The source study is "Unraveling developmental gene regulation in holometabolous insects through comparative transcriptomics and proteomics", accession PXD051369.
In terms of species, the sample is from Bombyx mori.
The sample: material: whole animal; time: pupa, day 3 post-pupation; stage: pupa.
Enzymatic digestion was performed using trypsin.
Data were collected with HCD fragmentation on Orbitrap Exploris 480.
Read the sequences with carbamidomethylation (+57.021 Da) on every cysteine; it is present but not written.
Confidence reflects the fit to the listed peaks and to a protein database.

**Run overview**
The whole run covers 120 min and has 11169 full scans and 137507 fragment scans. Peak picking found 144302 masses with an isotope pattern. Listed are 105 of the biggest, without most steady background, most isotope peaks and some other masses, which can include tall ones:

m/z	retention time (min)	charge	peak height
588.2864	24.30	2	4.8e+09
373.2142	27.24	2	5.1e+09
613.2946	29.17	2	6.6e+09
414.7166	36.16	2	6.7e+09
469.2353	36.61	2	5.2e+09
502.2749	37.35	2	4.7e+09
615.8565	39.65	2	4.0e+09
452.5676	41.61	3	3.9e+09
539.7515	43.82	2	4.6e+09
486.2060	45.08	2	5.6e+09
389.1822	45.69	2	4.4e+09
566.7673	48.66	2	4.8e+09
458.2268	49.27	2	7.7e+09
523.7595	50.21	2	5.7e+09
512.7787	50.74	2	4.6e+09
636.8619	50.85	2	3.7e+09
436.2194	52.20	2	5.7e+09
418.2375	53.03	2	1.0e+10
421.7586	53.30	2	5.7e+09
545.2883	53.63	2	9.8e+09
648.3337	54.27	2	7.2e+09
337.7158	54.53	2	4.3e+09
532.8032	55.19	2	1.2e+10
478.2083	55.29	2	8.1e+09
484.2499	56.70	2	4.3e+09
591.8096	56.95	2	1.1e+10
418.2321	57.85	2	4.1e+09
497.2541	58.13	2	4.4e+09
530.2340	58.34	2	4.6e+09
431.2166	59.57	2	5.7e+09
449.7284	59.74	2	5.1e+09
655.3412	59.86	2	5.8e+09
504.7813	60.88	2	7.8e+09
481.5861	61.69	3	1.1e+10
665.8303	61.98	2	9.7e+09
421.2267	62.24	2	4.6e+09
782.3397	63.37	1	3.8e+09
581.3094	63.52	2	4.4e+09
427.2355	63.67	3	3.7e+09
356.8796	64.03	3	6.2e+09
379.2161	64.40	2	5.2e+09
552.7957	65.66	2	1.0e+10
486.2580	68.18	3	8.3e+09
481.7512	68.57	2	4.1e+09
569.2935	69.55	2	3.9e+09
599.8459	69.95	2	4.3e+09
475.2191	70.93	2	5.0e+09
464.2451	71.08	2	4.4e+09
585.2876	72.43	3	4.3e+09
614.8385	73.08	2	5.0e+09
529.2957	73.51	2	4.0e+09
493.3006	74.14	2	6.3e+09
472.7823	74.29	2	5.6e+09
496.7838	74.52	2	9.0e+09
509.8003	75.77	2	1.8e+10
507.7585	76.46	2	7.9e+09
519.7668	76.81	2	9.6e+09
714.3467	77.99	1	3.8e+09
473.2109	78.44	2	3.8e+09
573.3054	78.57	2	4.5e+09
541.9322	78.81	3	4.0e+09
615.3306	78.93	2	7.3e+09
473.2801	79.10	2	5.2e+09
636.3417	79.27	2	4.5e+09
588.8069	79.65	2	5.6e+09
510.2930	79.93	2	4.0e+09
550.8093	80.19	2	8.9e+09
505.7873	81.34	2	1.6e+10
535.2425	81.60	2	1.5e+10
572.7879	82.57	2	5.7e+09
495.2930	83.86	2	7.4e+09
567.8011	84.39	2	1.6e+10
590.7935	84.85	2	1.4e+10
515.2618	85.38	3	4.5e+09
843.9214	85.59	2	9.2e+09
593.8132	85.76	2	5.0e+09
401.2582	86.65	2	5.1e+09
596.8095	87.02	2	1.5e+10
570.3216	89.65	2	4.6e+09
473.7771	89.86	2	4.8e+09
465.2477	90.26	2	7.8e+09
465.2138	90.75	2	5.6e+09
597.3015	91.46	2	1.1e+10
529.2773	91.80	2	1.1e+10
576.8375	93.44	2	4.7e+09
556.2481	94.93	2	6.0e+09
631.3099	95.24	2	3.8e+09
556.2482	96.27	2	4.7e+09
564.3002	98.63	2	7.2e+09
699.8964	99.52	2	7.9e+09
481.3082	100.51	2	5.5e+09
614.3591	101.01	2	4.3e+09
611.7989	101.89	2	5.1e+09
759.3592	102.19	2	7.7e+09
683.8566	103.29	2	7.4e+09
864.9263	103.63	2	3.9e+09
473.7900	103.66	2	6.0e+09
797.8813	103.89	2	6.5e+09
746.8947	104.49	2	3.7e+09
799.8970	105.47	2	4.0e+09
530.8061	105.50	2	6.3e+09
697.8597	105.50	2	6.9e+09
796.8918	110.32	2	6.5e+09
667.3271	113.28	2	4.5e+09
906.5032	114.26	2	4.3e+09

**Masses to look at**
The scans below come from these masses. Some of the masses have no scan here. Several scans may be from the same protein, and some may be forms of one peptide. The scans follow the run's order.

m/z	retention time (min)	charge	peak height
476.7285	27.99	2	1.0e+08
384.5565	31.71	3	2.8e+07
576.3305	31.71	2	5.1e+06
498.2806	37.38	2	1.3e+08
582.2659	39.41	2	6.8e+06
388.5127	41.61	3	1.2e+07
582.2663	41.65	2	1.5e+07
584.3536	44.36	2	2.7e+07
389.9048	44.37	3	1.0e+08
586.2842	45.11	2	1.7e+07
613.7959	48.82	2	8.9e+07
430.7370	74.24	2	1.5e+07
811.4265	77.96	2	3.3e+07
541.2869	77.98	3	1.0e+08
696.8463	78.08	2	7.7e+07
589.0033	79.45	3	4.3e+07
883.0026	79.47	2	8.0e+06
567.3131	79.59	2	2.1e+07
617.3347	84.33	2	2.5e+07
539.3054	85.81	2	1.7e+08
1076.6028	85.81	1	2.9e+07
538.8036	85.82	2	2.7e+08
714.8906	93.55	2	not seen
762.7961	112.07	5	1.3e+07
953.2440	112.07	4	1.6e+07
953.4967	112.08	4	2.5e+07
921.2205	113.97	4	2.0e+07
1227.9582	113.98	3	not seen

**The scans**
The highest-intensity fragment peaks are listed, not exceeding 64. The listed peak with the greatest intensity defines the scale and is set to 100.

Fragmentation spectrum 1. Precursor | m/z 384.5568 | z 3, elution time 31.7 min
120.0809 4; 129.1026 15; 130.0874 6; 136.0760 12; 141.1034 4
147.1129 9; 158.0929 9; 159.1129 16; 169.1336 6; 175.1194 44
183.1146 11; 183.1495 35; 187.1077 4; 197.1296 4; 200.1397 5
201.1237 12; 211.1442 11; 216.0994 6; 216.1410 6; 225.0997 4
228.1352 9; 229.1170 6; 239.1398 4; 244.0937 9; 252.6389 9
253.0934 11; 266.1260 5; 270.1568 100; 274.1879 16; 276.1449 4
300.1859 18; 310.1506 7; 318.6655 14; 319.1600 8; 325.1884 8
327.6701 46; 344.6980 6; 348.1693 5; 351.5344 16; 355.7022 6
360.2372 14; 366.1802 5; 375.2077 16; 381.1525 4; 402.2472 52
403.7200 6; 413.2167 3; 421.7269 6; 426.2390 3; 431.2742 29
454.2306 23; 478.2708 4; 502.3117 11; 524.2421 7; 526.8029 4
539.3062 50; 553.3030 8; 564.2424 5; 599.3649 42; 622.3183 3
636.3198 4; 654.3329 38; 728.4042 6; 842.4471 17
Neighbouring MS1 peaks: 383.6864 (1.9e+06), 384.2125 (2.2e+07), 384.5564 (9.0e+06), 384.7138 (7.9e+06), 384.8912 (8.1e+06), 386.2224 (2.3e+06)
Assignment: VPINEPAAGKR (99%)
Protein: 4-hydroxyphenylpyruvate dioxygenase (A0A8R2G765)
Fragment matches: 158.09: y1-NH3, 169.13: a2, 175.12: y1, 197.13: b2, 216.14: y4^2+, 300.19: y6^2+, 325.19: internal PIN, 351.53: y10^3+, 355.70: y7-H2O^2+, 360.24: y3, 413.22: y8-NH3^2+, 421.73: y8^2+, 431.27: y4, 454.23: internal PINE, 478.27: y9^2+, 502.31: y5, 526.80: y10^2+, 553.30: b5, 599.36: y6, 622.32: internal PINEPA, 728.40: y7, 842.45: y8

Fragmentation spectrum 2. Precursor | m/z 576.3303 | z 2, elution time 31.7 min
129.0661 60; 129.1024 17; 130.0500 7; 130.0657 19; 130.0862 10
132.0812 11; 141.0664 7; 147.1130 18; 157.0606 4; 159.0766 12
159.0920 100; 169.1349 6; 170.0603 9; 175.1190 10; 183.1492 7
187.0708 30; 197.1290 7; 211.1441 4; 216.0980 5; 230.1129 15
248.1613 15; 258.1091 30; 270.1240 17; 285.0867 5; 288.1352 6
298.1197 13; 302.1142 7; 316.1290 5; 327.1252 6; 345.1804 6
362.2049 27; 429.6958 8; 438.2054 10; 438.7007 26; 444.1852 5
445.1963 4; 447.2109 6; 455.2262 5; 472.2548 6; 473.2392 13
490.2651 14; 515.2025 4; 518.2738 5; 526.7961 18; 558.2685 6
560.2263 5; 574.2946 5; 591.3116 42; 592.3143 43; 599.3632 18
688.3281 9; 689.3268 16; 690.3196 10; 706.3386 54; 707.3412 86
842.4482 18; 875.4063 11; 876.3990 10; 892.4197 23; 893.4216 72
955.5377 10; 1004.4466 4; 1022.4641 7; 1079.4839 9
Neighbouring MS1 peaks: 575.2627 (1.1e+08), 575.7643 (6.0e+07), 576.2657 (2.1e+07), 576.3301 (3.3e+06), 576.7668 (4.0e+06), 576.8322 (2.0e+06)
Same neutral mass as scan 1, in a different charge state and at about the same time. Recurring here: scan 1's b2, y1, y6, y8 and y10^2+.
Assignment: VPINEPAAGKR (90%)
Protein: 4-hydroxyphenylpyruvate dioxygenase (A0A8R2G765)
Fragment matches: 169.13: a2, 175.12: y1, 197.13: b2, 526.80: y10^2+, 599.36: y6, 842.45: y8, 955.54: y9
Probable second peptide in the scan: AGEWDTQNTK (2+, m/z 575.26): 129.07: b2, 147.11: y1, 248.16: y2, 258.11: b3, 362.20: y3, 444.19: b4, 490.27: y4, 591.31: y5, 706.34: y6, 892.42: y7

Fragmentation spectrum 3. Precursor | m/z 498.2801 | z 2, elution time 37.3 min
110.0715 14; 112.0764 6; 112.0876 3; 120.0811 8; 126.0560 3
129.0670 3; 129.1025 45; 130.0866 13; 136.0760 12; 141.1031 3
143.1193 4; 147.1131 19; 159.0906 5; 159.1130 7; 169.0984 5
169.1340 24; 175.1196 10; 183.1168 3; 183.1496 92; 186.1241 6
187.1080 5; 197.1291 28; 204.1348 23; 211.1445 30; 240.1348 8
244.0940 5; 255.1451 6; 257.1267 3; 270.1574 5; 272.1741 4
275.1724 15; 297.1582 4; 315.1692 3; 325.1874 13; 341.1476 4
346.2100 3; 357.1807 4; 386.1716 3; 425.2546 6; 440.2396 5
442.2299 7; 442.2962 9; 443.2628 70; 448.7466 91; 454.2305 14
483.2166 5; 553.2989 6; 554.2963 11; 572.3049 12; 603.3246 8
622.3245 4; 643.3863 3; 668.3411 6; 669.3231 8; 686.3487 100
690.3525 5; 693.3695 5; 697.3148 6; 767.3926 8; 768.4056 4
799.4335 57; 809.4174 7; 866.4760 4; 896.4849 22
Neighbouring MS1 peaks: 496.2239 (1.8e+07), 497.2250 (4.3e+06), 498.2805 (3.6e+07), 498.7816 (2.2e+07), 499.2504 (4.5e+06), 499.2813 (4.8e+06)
Against scan 2, the neutral mass is about 156.10 Da lighter. The peaks in common include that scan's b2. Shifted by that mass, divided by the ion's charge: that scan's y6 to 443.26 (y5 here), y8 to 686.35 (y7 here), y9 to 799.43 (y8 here), y10^2+ to 448.75 (y9^2+ here).
Assignment: VPINEPAAGK (99%)
Protein: 4-hydroxyphenylpyruvate dioxygenase (A0A8R2G765)
Fragment matches: 129.07: internal AG, 129.10: y1-H2O, 130.09: y1-NH3, 141.10: internal PA-CO, 147.11: y1, 169.10: internal PA, 169.13: a2, 183.15: internal PI-CO, 186.12: y2-H2O, 187.11: y2-NH3, 197.13: b2, 204.13: y2, 211.14: internal PI, 240.13: internal PAA, 244.09: internal NE, 275.17: y3, 297.16: internal PAAG, 325.19: internal PIN, 341.15: internal NEP, 346.21: y4, 357.18: internal INE, 443.26: y5, 448.75: y9^2+, 454.23: internal PINE, 553.30: b5, 554.30: y6-H2O, 572.30: y6, 622.32: internal PINEPA, 668.34: y7-H2O, 669.32: y7-NH3, 686.35: y7, 799.43: y8, 896.48: y9

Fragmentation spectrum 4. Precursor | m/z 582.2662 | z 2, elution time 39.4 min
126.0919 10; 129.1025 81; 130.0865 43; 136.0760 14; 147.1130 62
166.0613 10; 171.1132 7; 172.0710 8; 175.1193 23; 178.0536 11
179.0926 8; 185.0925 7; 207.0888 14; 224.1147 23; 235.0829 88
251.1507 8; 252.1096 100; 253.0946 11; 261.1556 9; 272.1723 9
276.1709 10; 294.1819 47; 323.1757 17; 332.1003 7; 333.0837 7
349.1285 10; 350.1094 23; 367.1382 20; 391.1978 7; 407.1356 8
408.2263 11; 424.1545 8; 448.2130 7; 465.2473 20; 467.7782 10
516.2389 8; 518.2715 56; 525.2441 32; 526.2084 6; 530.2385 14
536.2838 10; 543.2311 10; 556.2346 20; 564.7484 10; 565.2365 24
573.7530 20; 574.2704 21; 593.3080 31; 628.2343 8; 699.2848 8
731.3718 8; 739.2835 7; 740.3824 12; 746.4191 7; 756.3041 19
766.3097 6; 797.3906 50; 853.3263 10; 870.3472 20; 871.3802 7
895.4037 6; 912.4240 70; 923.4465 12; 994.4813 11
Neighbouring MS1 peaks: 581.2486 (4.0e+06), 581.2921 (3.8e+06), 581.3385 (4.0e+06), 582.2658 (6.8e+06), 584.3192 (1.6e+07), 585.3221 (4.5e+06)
Assignment: NHN[+0.9840]GFGAGNFK (99%)
Protein: 4-hydroxyphenylpyruvate dioxygenase (A0A8R2G765)
Fragment matches: 129.10: y1-H2O, 130.09: y1-NH3, 147.11: y1, 172.07: internal GN, 224.11: a2, 235.08: b2-NH3, 252.11: b2, 253.09: internal HN[+0.9840], 276.17: y2-H2O, 294.18: y2, 349.13: b3-H2O, 350.11: b3-NH3, 367.14: b3, 391.20: y3-NH3, 407.14: b4-NH3, 408.23: y3, 424.15: b4, 448.21: y4-NH3, 465.25: y4, 525.24: y10^2+, 536.28: y5, 573.75: prec-NH3^2+, 593.31: y6, 699.28: b7, 739.28: b8-NH3, 740.38: y7, 756.30: b8, 797.39: y8, 853.33: b9-NH3, 870.35: b9, 895.40: y9-NH3, 912.42: y9

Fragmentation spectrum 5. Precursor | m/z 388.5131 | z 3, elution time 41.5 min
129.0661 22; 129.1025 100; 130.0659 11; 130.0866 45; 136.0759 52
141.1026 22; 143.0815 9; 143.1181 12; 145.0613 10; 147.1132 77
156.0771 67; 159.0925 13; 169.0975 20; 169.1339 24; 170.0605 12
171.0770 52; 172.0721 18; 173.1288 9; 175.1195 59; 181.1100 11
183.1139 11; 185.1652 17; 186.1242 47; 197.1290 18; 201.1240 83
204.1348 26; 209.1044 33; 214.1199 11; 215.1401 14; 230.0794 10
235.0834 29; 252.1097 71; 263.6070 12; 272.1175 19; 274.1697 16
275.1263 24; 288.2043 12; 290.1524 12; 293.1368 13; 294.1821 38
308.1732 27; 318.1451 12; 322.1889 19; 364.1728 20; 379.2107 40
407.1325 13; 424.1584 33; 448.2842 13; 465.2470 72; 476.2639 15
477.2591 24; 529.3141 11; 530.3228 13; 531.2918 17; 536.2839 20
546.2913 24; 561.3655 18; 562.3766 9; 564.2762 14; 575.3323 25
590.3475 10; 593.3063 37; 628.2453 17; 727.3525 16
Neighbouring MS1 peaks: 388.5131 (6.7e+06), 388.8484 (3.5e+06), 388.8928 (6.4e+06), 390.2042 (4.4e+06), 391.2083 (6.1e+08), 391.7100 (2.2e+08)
The same neutral mass as scan 4, at another charge, but 2 min later. Recurring here: that scan's b2, b4, y1, y2, y4, y5 and y6.
Assignment: NHN[+0.9840]GFGAGNFK (95%)
Protein: 4-hydroxyphenylpyruvate dioxygenase (A0A8R2G765)
Fragment matches: 129.10: y1-H2O, 130.09: y1-NH3, 147.11: y1, 235.08: b2-NH3, 252.11: b2, 294.18: y2, 407.13: b4-NH3, 424.16: b4, 465.25: y4, 536.28: y5, 593.31: y6, 628.25: b6

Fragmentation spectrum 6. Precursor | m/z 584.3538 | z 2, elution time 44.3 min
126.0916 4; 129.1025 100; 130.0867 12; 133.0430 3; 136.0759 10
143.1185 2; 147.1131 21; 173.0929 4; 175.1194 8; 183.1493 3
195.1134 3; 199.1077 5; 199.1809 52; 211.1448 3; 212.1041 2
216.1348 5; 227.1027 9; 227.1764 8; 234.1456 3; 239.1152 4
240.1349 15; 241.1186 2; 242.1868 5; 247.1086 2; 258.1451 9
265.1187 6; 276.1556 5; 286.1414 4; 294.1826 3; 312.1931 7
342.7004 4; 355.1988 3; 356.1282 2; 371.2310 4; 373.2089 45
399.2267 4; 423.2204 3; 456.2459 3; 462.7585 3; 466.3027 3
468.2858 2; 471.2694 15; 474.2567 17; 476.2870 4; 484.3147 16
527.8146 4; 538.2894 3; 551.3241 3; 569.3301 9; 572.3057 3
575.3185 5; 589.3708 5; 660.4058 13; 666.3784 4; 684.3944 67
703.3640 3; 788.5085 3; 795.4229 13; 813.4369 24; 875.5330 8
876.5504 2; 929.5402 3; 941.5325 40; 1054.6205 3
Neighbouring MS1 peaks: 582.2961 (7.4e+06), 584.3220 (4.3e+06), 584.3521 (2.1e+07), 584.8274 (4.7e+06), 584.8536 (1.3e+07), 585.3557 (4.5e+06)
Assignment: LIKEPITPEK (99%)
Protein: Myosin heavy chain, muscle (A0A8R2LWE6)
Fragment matches: 129.10: y1-H2O, 130.09: y1-NH3, 147.11: y1, 183.15: internal PI-CO, 199.11: internal TP, 199.18: a2, 211.14: internal PI, 227.10: internal EP, 227.18: b2, 242.19: internal IK, 258.15: y2-H2O, 276.16: y2, 294.18: internal PIT-H2O, 312.19: internal PIT, 342.70: y6^2+, 355.20: y3-H2O, 371.23: internal IKE, 373.21: y3, 456.25: y4-H2O, 462.76: y8-NH3^2+, 466.30: b4-H2O, 468.29: internal IKEP, 471.27: y8^2+, 474.26: y4, 484.31: b4, 527.81: y9^2+, 538.29: internal PITPE, 569.33: y5-H2O, 666.38: y6-H2O, 684.39: y6, 795.42: y7-H2O, 813.44: y7, 875.53: b8-NH3, 941.53: y8, 1054.62: y9

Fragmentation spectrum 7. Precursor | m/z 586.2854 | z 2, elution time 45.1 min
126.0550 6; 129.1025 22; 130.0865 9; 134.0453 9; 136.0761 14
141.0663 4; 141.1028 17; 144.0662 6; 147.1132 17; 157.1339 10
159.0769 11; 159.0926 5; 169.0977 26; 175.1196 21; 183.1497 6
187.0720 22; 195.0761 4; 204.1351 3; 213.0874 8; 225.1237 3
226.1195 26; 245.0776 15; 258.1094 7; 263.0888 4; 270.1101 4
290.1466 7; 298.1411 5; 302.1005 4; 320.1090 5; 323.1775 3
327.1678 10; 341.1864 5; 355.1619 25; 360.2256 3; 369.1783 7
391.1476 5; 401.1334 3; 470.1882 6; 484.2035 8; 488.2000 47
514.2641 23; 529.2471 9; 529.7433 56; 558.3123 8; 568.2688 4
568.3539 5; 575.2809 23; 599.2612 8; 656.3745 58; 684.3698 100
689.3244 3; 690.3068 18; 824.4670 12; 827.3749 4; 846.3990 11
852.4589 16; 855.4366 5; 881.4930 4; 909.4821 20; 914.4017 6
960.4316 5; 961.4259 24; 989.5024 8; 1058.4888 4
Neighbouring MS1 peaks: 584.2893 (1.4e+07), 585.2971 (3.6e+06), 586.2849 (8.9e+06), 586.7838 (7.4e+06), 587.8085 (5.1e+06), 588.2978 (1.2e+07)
Assignment: RLEDAVPAGED (99%)
Protein: Trafficking protein particle complex subunit (692860, Q2F629)
Fragment matches: 134.05: y1, 226.12: internal PAG, 245.08: y2-H2O, 258.11: internal AGE, 263.09: y2, 302.10: y3-H2O, 320.11: y3, 355.16: internal PAGE, 391.15: y4, 470.19: y5-H2O, 488.20: y5, 514.26: b4, 568.27: b5-NH3, 656.37: a6, 684.37: b6, 824.47: a8, 852.46: b8, 881.49: a9, 909.48: b9

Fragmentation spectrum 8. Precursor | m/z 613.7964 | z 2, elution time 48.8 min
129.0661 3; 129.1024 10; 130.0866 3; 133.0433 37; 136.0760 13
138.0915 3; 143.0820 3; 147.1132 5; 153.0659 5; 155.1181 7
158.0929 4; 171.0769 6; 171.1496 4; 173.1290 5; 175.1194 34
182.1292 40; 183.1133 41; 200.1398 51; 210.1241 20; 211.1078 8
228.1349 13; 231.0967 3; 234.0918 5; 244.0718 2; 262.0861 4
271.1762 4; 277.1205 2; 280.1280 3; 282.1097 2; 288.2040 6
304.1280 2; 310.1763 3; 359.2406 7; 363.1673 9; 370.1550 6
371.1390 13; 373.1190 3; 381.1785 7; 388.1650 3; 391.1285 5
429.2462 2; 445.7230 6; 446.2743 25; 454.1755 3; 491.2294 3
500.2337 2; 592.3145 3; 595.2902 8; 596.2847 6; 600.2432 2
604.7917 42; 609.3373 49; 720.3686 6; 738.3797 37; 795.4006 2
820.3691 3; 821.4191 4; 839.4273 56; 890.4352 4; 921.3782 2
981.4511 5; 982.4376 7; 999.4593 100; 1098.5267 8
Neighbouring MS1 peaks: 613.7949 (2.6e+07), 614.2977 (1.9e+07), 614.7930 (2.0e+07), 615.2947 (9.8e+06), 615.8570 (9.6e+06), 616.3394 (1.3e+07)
Assignment: QVCTEYSALR (99%)
Protein: 4-hydroxyphenylpyruvate dioxygenase (A0A8R2G765)
Fragment matches: 133.04: immonium C(cam), 136.08: immonium Y, 158.09: y1-NH3, 175.12: y1, 200.14: a2, 210.12: b2-H2O, 211.11: b2-NH3, 228.13: b2, 231.10: internal TE, 234.09: internal CT-CO, 262.09: internal CT, 271.18: y2-NH3, 288.20: y2, 359.24: y3, 370.16: b3-H2O, 371.14: b3-NH3, 373.12: internal CTE-H2O, 388.17: b3, 391.13: internal CTE, 429.25: y4-NH3, 446.27: y4, 491.23: y8-H2O^2+, 500.23: y8^2+, 592.31: y5-NH3, 600.24: b5-H2O, 604.79: prec-H2O^2+, 609.34: y5, 720.37: y6-H2O, 738.38: y6, 821.42: y7-H2O, 839.43: y7, 921.38: b8-H2O, 981.45: y8-H2O, 982.44: y8-NH3, 999.46: y8, 1098.53: y9

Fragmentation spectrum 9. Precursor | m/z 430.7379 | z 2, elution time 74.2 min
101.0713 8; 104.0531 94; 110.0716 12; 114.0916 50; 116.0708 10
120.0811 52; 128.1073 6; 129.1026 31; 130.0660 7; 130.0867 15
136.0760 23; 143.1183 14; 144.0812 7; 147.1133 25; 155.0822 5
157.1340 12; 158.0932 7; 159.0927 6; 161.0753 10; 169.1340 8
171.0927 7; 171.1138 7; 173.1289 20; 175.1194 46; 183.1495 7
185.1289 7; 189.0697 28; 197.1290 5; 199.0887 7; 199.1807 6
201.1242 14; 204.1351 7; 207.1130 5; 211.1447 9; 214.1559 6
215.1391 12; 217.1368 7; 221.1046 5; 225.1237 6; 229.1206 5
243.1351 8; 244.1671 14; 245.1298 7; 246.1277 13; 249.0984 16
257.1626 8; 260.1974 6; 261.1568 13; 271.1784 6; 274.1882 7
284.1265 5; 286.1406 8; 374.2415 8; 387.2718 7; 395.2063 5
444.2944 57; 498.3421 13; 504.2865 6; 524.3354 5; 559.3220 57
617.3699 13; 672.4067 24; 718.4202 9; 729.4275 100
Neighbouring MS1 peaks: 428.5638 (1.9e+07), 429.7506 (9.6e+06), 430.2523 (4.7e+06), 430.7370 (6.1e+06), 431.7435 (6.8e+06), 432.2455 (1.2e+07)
Assignment: MGLDGLVR (99%)
Protein: Rho-associated protein kinase let-502 (100529202, E3VQ36)
Fragment matches: 104.05: immonium M, 143.12: internal GL-CO, 158.09: y1-NH3, 161.08: a2, 171.11: internal GL, 175.12: y1, 189.07: b2, 201.12: internal LD-CO, 229.12: internal LD, 257.16: y2-NH3, 274.19: y2, 286.14: internal GLD, 387.27: y3, 444.29: y4, 559.32: y5, 672.41: y6, 729.43: y7

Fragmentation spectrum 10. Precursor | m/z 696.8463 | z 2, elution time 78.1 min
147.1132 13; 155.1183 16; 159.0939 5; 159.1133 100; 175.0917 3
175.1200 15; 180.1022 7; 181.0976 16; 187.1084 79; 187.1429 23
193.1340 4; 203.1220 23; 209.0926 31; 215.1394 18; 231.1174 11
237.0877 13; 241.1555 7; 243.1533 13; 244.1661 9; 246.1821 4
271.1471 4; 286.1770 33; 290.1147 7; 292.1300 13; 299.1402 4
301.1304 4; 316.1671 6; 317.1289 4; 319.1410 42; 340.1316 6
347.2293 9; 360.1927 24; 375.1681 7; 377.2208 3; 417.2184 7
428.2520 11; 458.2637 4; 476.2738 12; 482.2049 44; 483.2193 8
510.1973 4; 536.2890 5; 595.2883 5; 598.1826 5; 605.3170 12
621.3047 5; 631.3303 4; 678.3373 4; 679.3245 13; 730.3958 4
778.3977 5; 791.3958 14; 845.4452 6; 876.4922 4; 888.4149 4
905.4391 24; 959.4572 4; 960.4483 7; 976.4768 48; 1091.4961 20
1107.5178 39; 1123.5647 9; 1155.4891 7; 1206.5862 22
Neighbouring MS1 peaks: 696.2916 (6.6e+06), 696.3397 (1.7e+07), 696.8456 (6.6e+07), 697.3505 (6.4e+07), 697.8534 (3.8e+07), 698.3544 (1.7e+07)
Assignment: SVVMANWEETVK (99%)
Protein: 4-hydroxyphenylpyruvate dioxygenase (A0A8R2G765)
Fragment matches: 147.11: y1, 159.09: immonium W, 159.11: a2, 187.11: b2, 203.12: internal VM-CO, 231.12: internal VM, 246.18: y2, 286.18: b3, 301.13: internal NW, 317.13: internal MAN, 347.23: y3, 417.22: b4, 458.26: y4-H2O, 476.27: y4, 595.29: y10-NH3^2+, 605.32: y5, 791.40: y6, 888.41: y7-NH3, 905.44: y7, 959.46: y8-NH3, 976.48: y8, 1107.52: y9, 1206.59: y10

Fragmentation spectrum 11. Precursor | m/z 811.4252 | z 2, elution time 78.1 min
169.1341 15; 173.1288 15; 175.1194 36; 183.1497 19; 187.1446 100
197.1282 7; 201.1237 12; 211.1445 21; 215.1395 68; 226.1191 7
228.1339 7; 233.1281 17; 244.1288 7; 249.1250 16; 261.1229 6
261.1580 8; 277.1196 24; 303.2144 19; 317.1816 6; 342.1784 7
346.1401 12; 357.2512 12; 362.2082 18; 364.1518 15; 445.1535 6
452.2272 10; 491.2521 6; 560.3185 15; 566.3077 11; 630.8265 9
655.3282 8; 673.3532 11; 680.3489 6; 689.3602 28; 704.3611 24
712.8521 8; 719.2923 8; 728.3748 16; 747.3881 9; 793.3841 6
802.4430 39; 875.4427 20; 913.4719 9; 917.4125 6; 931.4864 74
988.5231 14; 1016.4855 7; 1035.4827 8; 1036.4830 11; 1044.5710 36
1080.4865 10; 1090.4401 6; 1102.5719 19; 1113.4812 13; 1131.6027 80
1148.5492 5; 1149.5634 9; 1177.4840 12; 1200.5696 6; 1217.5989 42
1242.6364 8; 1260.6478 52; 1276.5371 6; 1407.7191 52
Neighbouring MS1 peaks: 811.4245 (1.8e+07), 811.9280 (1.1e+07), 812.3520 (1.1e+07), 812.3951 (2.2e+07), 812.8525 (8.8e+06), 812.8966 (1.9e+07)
Assignment: TLFESIELEQEKR (99%)
Protein: 4-hydroxyphenylpyruvate dioxygenase (A0A8R2G765)
Fragment matches: 173.13: internal SI-CO, 175.12: y1, 187.14: a2, 197.13: b2-H2O, 201.12: internal SI, 215.14: b2, 249.13: internal FE-CO, 261.16: internal LF, 277.12: internal FE, 303.21: y2, 346.14: internal FES-H2O, 362.21: b3, 364.15: internal FES, 491.25: b4, 560.32: y4, 566.31: y9^2+, 630.83: y10^2+, 673.35: b6-H2O, 689.36: y5, 704.36: y11^2+, 802.44: y6, 913.47: y7-H2O, 931.49: y7, 1044.57: y8, 1131.60: y9, 1242.64: y10-H2O, 1260.65: y10, 1407.72: y11
Probable second peptide in the scan: YDKDNLFYIYNR (2+, m/z 812.39): 452.23: y3, 728.37: y5, 875.44: y6, 988.52: y7, 1102.57: y8, 1217.60: y9

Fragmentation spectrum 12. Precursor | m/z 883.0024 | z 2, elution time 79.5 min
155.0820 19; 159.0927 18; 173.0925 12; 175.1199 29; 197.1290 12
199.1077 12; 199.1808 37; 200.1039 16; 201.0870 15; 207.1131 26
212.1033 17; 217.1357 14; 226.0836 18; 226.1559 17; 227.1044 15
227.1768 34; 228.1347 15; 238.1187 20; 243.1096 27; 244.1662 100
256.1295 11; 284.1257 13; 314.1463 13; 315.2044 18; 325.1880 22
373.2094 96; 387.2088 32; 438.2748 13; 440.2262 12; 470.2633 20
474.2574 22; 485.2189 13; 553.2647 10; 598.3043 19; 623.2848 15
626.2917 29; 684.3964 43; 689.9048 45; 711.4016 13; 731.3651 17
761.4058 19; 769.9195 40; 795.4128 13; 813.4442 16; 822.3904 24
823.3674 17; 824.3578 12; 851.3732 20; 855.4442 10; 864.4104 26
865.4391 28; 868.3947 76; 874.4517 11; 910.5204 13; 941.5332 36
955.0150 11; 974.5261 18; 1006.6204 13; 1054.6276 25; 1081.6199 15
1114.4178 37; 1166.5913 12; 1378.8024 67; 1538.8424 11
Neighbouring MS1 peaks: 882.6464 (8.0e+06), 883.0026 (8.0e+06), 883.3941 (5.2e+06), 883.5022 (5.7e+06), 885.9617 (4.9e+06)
Relative to scan 6, this peptide measures about 597.30 Da heavier. Shared peaks include that scan's b2, y3, y4, y6, y7, y8 and y9. Moved by the same mass, divided by the ion's charge: scan 6's b4 to 1081.62 (b9 here), y8^2+ to 769.92 (y13^2+ here).
Assignment: ILCPNLIKEPITPEK (98%)
Protein: Myosin heavy chain, muscle (A0A8R2LWE6)
Fragment matches: 199.18: a2, 227.18: b2, 325.19: internal PNL, 373.21: y3, 387.21: b3, 438.27: internal PNLI, 474.26: y4, 485.22: internal LCPN, 598.30: b5, 684.40: y6, 689.90: y12^2+, 761.41: y13-NH3^2+, 769.92: y13^2+, 813.44: y7, 941.53: y8, 1054.63: y9, 1081.62: b9, 1378.80: y12, 1538.84: y13

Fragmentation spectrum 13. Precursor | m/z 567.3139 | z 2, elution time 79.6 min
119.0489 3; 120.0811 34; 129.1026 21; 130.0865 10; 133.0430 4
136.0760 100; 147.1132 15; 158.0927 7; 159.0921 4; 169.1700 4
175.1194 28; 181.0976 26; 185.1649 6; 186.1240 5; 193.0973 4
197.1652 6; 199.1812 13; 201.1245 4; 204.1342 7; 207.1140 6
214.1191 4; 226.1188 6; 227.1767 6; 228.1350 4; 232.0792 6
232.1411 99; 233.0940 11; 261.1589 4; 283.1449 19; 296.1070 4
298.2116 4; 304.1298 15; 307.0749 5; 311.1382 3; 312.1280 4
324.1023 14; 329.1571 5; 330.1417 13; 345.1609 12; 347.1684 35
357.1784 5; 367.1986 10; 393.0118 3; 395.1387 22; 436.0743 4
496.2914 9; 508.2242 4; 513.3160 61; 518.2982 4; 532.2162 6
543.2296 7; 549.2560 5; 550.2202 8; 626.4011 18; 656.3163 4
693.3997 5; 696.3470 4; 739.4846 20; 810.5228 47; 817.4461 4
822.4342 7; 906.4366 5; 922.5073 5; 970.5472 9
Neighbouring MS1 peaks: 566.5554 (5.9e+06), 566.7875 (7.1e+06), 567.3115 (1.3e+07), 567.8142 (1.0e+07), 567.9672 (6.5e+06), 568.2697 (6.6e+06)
Assignment: YCALIPGAIR (99%)
Protein: Trafficking protein particle complex subunit (692860, Q2F629)
Fragment matches: 133.04: immonium C(cam), 136.08: immonium Y, 158.09: y1-NH3, 175.12: y1, 199.18: internal LI-CO, 226.12: internal PGA, 227.18: internal LI, 296.11: a2, 298.21: internal ALI, 324.10: b2, 345.16: internal CAL, 395.14: b3, 496.29: y5-NH3, 508.22: b4, 513.32: y5, 626.40: y6, 739.48: y7, 810.52: y8, 970.55: y9

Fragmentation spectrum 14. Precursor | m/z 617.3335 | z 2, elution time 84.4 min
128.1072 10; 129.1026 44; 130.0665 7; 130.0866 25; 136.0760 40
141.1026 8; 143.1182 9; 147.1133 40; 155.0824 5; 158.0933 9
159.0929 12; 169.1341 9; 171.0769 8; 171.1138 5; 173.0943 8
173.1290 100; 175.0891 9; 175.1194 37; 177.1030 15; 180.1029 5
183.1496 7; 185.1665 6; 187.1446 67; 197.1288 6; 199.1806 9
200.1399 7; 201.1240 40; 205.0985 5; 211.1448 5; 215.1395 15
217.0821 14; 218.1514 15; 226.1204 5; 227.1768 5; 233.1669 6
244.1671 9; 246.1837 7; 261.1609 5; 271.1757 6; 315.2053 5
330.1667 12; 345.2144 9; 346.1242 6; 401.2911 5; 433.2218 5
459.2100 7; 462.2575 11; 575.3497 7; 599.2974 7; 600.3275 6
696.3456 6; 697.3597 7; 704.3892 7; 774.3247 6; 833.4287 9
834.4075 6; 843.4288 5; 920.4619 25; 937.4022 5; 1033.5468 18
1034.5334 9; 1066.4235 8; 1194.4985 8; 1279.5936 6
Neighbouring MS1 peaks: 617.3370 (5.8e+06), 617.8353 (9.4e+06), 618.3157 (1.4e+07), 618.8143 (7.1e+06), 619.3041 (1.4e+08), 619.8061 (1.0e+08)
Assignment: SILSEELSEVK (99%)
Protein: Rho-associated protein kinase let-502 (100529202, E3VQ36)
Fragment matches: 129.10: y1-H2O, 130.09: y1-NH3, 147.11: y1, 173.13: a2, 201.12: b2, 246.18: y2, 330.17: internal LSE, 346.12: internal SEE, 459.21: internal LSEE, 462.26: y4, 575.35: y5, 704.39: y6, 833.43: y7, 920.46: y8, 1033.55: y9

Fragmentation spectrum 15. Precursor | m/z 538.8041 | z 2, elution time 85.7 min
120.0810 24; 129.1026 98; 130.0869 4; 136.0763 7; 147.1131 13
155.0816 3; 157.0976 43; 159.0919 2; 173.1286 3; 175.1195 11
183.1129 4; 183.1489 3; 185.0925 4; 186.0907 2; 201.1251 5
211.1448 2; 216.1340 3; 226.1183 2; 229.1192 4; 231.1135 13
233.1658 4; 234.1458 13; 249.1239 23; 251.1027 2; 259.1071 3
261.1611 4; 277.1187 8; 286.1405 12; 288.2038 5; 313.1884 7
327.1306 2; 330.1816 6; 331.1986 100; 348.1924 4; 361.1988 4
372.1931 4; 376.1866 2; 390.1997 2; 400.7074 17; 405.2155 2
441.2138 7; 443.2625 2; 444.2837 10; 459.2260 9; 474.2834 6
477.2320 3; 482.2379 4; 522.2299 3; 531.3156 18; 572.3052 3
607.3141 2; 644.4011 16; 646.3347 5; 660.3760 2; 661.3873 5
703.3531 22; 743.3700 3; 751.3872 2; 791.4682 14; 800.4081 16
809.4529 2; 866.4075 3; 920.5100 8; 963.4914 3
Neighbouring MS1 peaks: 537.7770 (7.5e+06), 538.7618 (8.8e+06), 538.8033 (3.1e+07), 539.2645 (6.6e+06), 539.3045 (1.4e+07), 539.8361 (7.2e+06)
Assignment: GVEFLSIPSK (99%)
Protein: 4-hydroxyphenylpyruvate dioxygenase (A0A8R2G765)
Fragment matches: 120.08: immonium F, 129.10: a2, 130.09: y1-NH3, 147.11: y1, 157.10: b2, 173.13: internal LS-CO, 183.11: internal LS-H2O, 183.15: internal IP-CO, 185.09: internal PS, 201.13: internal LS, 211.14: internal IP, 216.13: y2-H2O, 229.12: internal VE, 233.17: internal FL-CO, 234.15: y2, 249.12: internal EF-CO, 259.11: internal EF-H2O, 261.16: internal FL, 277.12: internal EF, 286.14: b3, 313.19: y3-H2O, 330.18: internal FLS-H2O, 331.20: y3, 348.19: internal FLS, 376.19: internal VEF, 444.28: y4, 477.23: internal EFLS, 531.32: y5, 644.40: y6, 791.47: y7, 920.51: y8

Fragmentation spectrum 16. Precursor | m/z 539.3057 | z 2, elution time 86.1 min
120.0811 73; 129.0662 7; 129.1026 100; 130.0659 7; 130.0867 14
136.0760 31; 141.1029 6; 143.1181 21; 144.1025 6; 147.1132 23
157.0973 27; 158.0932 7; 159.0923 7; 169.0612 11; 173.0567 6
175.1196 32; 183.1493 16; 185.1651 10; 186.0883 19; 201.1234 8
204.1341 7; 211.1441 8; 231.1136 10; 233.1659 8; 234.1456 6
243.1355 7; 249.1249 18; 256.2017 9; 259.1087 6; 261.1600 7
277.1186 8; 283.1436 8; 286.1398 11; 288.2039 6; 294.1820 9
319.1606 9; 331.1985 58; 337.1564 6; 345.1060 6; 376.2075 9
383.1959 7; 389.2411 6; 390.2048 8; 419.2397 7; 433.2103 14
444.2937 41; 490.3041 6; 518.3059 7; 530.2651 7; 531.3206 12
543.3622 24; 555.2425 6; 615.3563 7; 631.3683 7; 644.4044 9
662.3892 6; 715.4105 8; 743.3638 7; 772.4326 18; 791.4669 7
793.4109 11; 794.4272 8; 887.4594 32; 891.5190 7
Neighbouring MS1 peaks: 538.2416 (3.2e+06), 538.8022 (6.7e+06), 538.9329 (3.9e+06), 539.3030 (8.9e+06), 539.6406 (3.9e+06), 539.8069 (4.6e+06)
Assignment: GVEFLSIPSK via the M+1 peak (99%)
Protein: 4-hydroxyphenylpyruvate dioxygenase (A0A8R2G765)
Fragment matches: 120.08: immonium F, 129.10: a2, 130.09: y1-NH3, 147.11: y1, 157.10: b2, 234.15: y2, 286.14: b3, 331.20: y3, 390.20: internal EFL, 433.21: b4, 531.32: y5, 644.40: y6, 791.47: y7

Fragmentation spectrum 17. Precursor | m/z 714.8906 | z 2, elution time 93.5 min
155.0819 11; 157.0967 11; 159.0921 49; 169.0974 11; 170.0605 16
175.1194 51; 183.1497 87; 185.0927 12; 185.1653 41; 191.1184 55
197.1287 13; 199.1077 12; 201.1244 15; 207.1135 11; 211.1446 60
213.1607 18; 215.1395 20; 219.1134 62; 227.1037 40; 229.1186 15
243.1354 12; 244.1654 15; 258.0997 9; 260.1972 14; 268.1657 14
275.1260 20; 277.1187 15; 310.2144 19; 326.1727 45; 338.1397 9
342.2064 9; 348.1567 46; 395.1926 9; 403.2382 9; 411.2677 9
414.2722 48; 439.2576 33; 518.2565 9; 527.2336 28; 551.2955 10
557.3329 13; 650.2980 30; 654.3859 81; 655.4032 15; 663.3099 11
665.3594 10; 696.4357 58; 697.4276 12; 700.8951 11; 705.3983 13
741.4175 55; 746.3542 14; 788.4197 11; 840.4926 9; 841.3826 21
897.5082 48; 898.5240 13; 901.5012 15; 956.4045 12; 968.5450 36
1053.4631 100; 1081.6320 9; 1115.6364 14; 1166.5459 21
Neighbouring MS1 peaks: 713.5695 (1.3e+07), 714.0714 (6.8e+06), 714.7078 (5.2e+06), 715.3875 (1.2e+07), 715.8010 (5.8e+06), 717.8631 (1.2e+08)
Assignment: AFELAGVSPPAELK (99%)
Protein: Probable ATP-dependent RNA helicase DDX46 (A0A8R1WK79)
Fragment matches: 191.12: a2, 219.11: b2, 260.20: y2, 348.16: b3, 395.19: internal PPAE, 557.33: y5, 654.39: y6, 741.42: y7, 840.49: y8, 897.51: y9, 968.55: y10, 1081.63: y11
Probable second peptide in the scan: IVPIVEPEVLPDGEHDLDR (3+, m/z 714.71): 175.12: y1, 213.16: b2, 310.21: b3, 518.26: y4, 841.38: y7, 956.40: y8, 1053.46: y9, 1166.55: y10

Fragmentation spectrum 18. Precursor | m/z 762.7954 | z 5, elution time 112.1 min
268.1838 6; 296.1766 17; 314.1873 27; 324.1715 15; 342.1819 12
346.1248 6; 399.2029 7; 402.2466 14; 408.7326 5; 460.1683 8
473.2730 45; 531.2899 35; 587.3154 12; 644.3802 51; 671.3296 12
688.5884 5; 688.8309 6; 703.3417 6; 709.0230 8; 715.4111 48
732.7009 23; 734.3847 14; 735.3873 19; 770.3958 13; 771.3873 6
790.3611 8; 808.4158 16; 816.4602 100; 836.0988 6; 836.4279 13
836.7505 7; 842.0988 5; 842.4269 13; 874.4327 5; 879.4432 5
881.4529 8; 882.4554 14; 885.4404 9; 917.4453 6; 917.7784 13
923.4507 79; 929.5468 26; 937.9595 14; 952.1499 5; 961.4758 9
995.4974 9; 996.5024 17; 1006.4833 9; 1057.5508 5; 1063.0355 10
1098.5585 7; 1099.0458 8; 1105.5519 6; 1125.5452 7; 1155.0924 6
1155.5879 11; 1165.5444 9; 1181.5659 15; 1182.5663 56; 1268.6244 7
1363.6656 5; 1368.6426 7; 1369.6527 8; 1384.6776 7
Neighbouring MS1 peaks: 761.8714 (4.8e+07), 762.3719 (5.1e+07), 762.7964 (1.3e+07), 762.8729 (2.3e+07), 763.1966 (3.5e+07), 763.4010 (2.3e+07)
Assignment: KSQIQEYVEYHGGAGVQHIAINTEDIITAIENLR (99%)
Protein: 4-hydroxyphenylpyruvate dioxygenase (A0A8R2G765)
Fragment matches: 346.12: internal TED, 402.25: y3, 408.73: y7^2+, 460.17: internal NTED, 531.29: y4, 644.38: y5, 671.33: b18^3+, 703.34: b11^2+, 709.02: b19^3+, 715.41: y6, 732.70: b20^3+, 770.40: b21^3+, 808.42: b22^3+, 816.46: y7, 842.10: b23^3+, 842.43: b23^3+ 13C, 923.45: b25^3+, 929.55: y8, 937.96: b17^2+, 1006.48: b18^2+, 1063.04: b19^2+, 1098.56: b20^2+, 1105.55: b9, 1155.09: b21^2+, 1155.59: b21^2+ 13C, 1268.62: b10, 1384.68: b25^2+

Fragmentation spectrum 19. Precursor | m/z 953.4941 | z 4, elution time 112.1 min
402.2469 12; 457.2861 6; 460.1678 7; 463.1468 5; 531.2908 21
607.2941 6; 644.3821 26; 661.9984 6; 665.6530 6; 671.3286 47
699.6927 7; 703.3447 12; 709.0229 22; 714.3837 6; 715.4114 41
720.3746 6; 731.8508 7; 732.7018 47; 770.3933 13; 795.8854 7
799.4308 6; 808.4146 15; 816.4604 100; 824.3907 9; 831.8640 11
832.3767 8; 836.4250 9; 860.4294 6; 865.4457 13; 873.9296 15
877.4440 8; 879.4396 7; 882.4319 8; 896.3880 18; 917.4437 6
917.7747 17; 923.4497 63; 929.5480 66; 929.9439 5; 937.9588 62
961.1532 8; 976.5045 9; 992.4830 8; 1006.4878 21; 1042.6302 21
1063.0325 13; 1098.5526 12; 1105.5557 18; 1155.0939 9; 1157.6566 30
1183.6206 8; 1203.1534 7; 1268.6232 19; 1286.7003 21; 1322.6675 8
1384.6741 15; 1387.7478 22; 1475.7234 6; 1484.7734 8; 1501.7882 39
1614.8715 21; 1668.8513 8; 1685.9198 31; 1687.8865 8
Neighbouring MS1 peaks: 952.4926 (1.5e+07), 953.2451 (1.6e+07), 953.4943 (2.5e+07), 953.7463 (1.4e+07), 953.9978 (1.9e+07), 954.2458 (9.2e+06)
Assignment: KSQIQEYVEYHGGAGVQHIAINTEDIITAIENLR via the M+1 peak (99%)
Protein: 4-hydroxyphenylpyruvate dioxygenase (A0A8R2G765)
Fragment matches: 402.25: y3, 460.17: internal NTED, 531.29: y4, 644.38: y5, 671.33: b18^3+, 703.34: b11^2+, 709.02: b19^3+, 714.38: b6, 715.41: y6, 731.85: b12^2+, 732.70: b20^3+, 770.39: b21^3+, 795.89: b14^2+, 799.43: y7-NH3, 808.41: b22^3+, 816.46: y7, 824.39: b15^2+, 873.93: b16^2+, 877.44: b7, 923.45: b25^3+, 929.55: y8, 937.96: b17^2+, 961.15: b26^3+, 976.50: b8, 1006.49: b18^2+, 1042.63: y9, 1063.03: b19^2+, 1098.55: b20^2+, 1105.56: b9, 1155.09: b21^2+, 1157.66: y10, 1203.15: y23^2+, 1268.62: b10, 1286.70: y11, 1384.67: b25^2+, 1387.75: y12, 1484.77: y13-NH3, 1501.79: y13, 1614.87: y14, 1685.92: y15

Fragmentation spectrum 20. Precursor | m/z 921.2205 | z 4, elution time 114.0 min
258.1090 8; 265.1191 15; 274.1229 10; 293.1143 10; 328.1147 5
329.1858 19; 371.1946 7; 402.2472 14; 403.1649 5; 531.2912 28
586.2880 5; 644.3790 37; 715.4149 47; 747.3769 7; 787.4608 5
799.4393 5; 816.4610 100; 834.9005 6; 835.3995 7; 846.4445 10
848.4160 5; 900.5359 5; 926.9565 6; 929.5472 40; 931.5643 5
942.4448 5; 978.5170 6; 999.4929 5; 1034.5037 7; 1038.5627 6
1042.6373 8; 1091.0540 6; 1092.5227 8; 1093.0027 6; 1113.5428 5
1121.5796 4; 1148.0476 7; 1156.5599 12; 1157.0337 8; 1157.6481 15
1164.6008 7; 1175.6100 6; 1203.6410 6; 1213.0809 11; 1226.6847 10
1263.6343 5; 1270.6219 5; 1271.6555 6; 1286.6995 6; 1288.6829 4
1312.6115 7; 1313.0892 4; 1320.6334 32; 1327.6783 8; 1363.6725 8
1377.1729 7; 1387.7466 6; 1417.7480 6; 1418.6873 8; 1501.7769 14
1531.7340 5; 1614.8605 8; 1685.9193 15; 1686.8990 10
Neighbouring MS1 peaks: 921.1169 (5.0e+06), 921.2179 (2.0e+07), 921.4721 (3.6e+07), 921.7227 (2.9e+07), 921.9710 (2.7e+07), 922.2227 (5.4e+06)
Compared with scan 18, this peptide measures about 128.09 Da lighter. The peaks in common include scan 18's y3, y4, y5, y6, y7 and y8. Shifted by that mass, divided by the ion's charge: scan 18's b18^2+ to 942.44 (b17^2+ here), b20^2+ to 1034.50 (b19^2+ here), b21^2+ to 1091.05 (b20^2+ here), b25^2+ to 1320.63 (b24^2+ here).
Assignment: SQIQEYVEYHGGAGVQHIAINTEDIITAIENLR (99%)
Protein: 4-hydroxyphenylpyruvate dioxygenase (A0A8R2G765)
Fragment matches: 258.11: internal QE, 265.12: internal EY-CO, 293.11: internal EY, 329.19: b3, 371.19: internal IQE, 402.25: y3, 531.29: y4, 586.29: b5, 644.38: y5, 715.41: y6, 799.44: y7-NH3, 816.46: y7, 848.42: b7, 929.55: y8, 942.44: b17^2+, 978.52: y27^3+, 1034.50: b19^2+, 1042.64: y9, 1091.05: b20^2+, 1148.05: b21^2+, 1157.65: y10, 1271.66: y24^2+, 1286.70: y11, 1320.63: b24^2+, 1377.17: b25^2+, 1387.75: y12, 1417.75: y26^2+, 1501.78: y13, 1614.86: y14, 1685.92: y15

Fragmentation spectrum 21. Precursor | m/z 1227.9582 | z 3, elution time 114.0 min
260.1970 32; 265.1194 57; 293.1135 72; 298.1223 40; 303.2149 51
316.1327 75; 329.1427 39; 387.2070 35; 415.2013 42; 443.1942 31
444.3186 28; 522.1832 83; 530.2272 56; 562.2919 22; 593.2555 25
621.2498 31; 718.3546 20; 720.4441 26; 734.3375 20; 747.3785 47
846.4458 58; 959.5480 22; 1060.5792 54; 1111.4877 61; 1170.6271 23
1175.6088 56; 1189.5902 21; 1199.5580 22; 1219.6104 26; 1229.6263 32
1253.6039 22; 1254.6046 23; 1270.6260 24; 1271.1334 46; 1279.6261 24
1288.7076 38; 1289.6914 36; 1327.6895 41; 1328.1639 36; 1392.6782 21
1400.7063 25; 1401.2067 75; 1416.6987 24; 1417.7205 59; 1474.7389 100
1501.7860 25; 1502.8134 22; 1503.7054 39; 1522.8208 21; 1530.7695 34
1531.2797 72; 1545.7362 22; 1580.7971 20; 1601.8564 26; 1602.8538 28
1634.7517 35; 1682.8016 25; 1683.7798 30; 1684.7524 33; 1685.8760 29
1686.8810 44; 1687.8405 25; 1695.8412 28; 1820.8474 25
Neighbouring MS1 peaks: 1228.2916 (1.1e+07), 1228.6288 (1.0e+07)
Assignment: SQIQEYVEYHGGAGVQHIAINTEDIITAIENLR (60%)
Protein: 4-hydroxyphenylpyruvate dioxygenase (A0A8R2G765), if the peptide is right
Fragment matches: 1189.59: b22-H2O^2+, 1254.60: b23-NH3^2+, 1417.72: y26^2+, 1501.79: y13, 1685.88: y15, 1686.88: y15 13C

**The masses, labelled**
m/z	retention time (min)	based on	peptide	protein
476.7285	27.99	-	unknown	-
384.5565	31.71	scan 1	VPINEPAAGKR	4-hydroxyphenylpyruvate dioxygenase (A0A8R2G765)
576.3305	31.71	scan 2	VPINEPAAGKR	4-hydroxyphenylpyruvate dioxygenase (A0A8R2G765)
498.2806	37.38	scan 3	VPINEPAAGK	4-hydroxyphenylpyruvate dioxygenase (A0A8R2G765)
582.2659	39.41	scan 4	NHN[+0.9840]GFGAGNFK	4-hydroxyphenylpyruvate dioxygenase (A0A8R2G765)
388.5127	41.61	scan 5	NHN[+0.9840]GFGAGNFK	4-hydroxyphenylpyruvate dioxygenase (A0A8R2G765)
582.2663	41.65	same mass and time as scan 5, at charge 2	NHN[+0.9840]GFGAGNFK	4-hydroxyphenylpyruvate dioxygenase (A0A8R2G765)
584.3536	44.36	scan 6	LIKEPITPEK	Myosin heavy chain, muscle (A0A8R2LWE6)
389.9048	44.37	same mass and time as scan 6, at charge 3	LIKEPITPEK	Myosin heavy chain, muscle (A0A8R2LWE6)
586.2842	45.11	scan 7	RLEDAVPAGED	Trafficking protein particle complex subunit (Q2F629)
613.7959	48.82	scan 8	QVCTEYSALR	4-hydroxyphenylpyruvate dioxygenase (A0A8R2G765)
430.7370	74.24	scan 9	MGLDGLVR	Rho-associated protein kinase let-502 (E3VQ36)
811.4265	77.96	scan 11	TLFESIELEQEKR	4-hydroxyphenylpyruvate dioxygenase (A0A8R2G765)
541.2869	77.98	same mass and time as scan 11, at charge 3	TLFESIELEQEKR	4-hydroxyphenylpyruvate dioxygenase (A0A8R2G765)
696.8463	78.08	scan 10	SVVMANWEETVK	4-hydroxyphenylpyruvate dioxygenase (A0A8R2G765)
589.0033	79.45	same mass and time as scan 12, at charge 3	ILCPNLIKEPITPEK	Myosin heavy chain, muscle (A0A8R2LWE6)
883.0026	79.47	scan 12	ILCPNLIKEPITPEK	Myosin heavy chain, muscle (A0A8R2LWE6)
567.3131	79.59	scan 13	YCALIPGAIR	Trafficking protein particle complex subunit (Q2F629)
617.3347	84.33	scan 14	SILSEELSEVK	Rho-associated protein kinase let-502 (E3VQ36)
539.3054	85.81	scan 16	GVEFLSIPSK via the M+1 peak	4-hydroxyphenylpyruvate dioxygenase (A0A8R2G765)
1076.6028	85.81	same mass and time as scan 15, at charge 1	GVEFLSIPSK	4-hydroxyphenylpyruvate dioxygenase (A0A8R2G765)
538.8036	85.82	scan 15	GVEFLSIPSK	4-hydroxyphenylpyruvate dioxygenase (A0A8R2G765)
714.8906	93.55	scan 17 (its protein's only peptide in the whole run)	AFELAGVSPPAELK	Probable ATP-dependent RNA helicase DDX46 (A0A8R1WK79) (rests on one peptide)
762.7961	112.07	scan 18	KSQIQEYVEYHGGAGVQHIAINTEDIITAIENLR	4-hydroxyphenylpyruvate dioxygenase (A0A8R2G765)
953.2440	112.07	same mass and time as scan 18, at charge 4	KSQIQEYVEYHGGAGVQHIAINTEDIITAIENLR	4-hydroxyphenylpyruvate dioxygenase (A0A8R2G765)
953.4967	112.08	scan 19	KSQIQEYVEYHGGAGVQHIAINTEDIITAIENLR via the M+1 peak	4-hydroxyphenylpyruvate dioxygenase (A0A8R2G765)
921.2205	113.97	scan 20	SQIQEYVEYHGGAGVQHIAINTEDIITAIENLR	4-hydroxyphenylpyruvate dioxygenase (A0A8R2G765)
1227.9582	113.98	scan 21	SQIQEYVEYHGGAGVQHIAINTEDIITAIENLR (uncertain)	4-hydroxyphenylpyruvate dioxygenase (A0A8R2G765), if the peptide is right

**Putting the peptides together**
- Scans 1, 2, 3, 4, 5, 8, 10, 11, 15, 16, 18, 19 and 20: 9 peptides of 4-hydroxyphenylpyruvate dioxygenase (A0A8R2G765). These scans cover residues 215-281, 284-293 and 354-377 of its 380 residues. Scan 21 may belong here too.
- Scans 6 and 12: 2 peptides of Myosin heavy chain, muscle (A0A8R2LWE6). These scans cover residues 729-743 of its 1965 residues.
- Scans 7 and 13: 2 peptides of Trafficking protein particle complex subunit (692860, Q2F629). These scans cover residues 124-133 and 167-177 of its 177 residues.
- Scans 9 and 14: 2 peptides of Rho-associated protein kinase let-502 (100529202, E3VQ36). These scans cover residues 224-231 and 599-609 of its 1360 residues.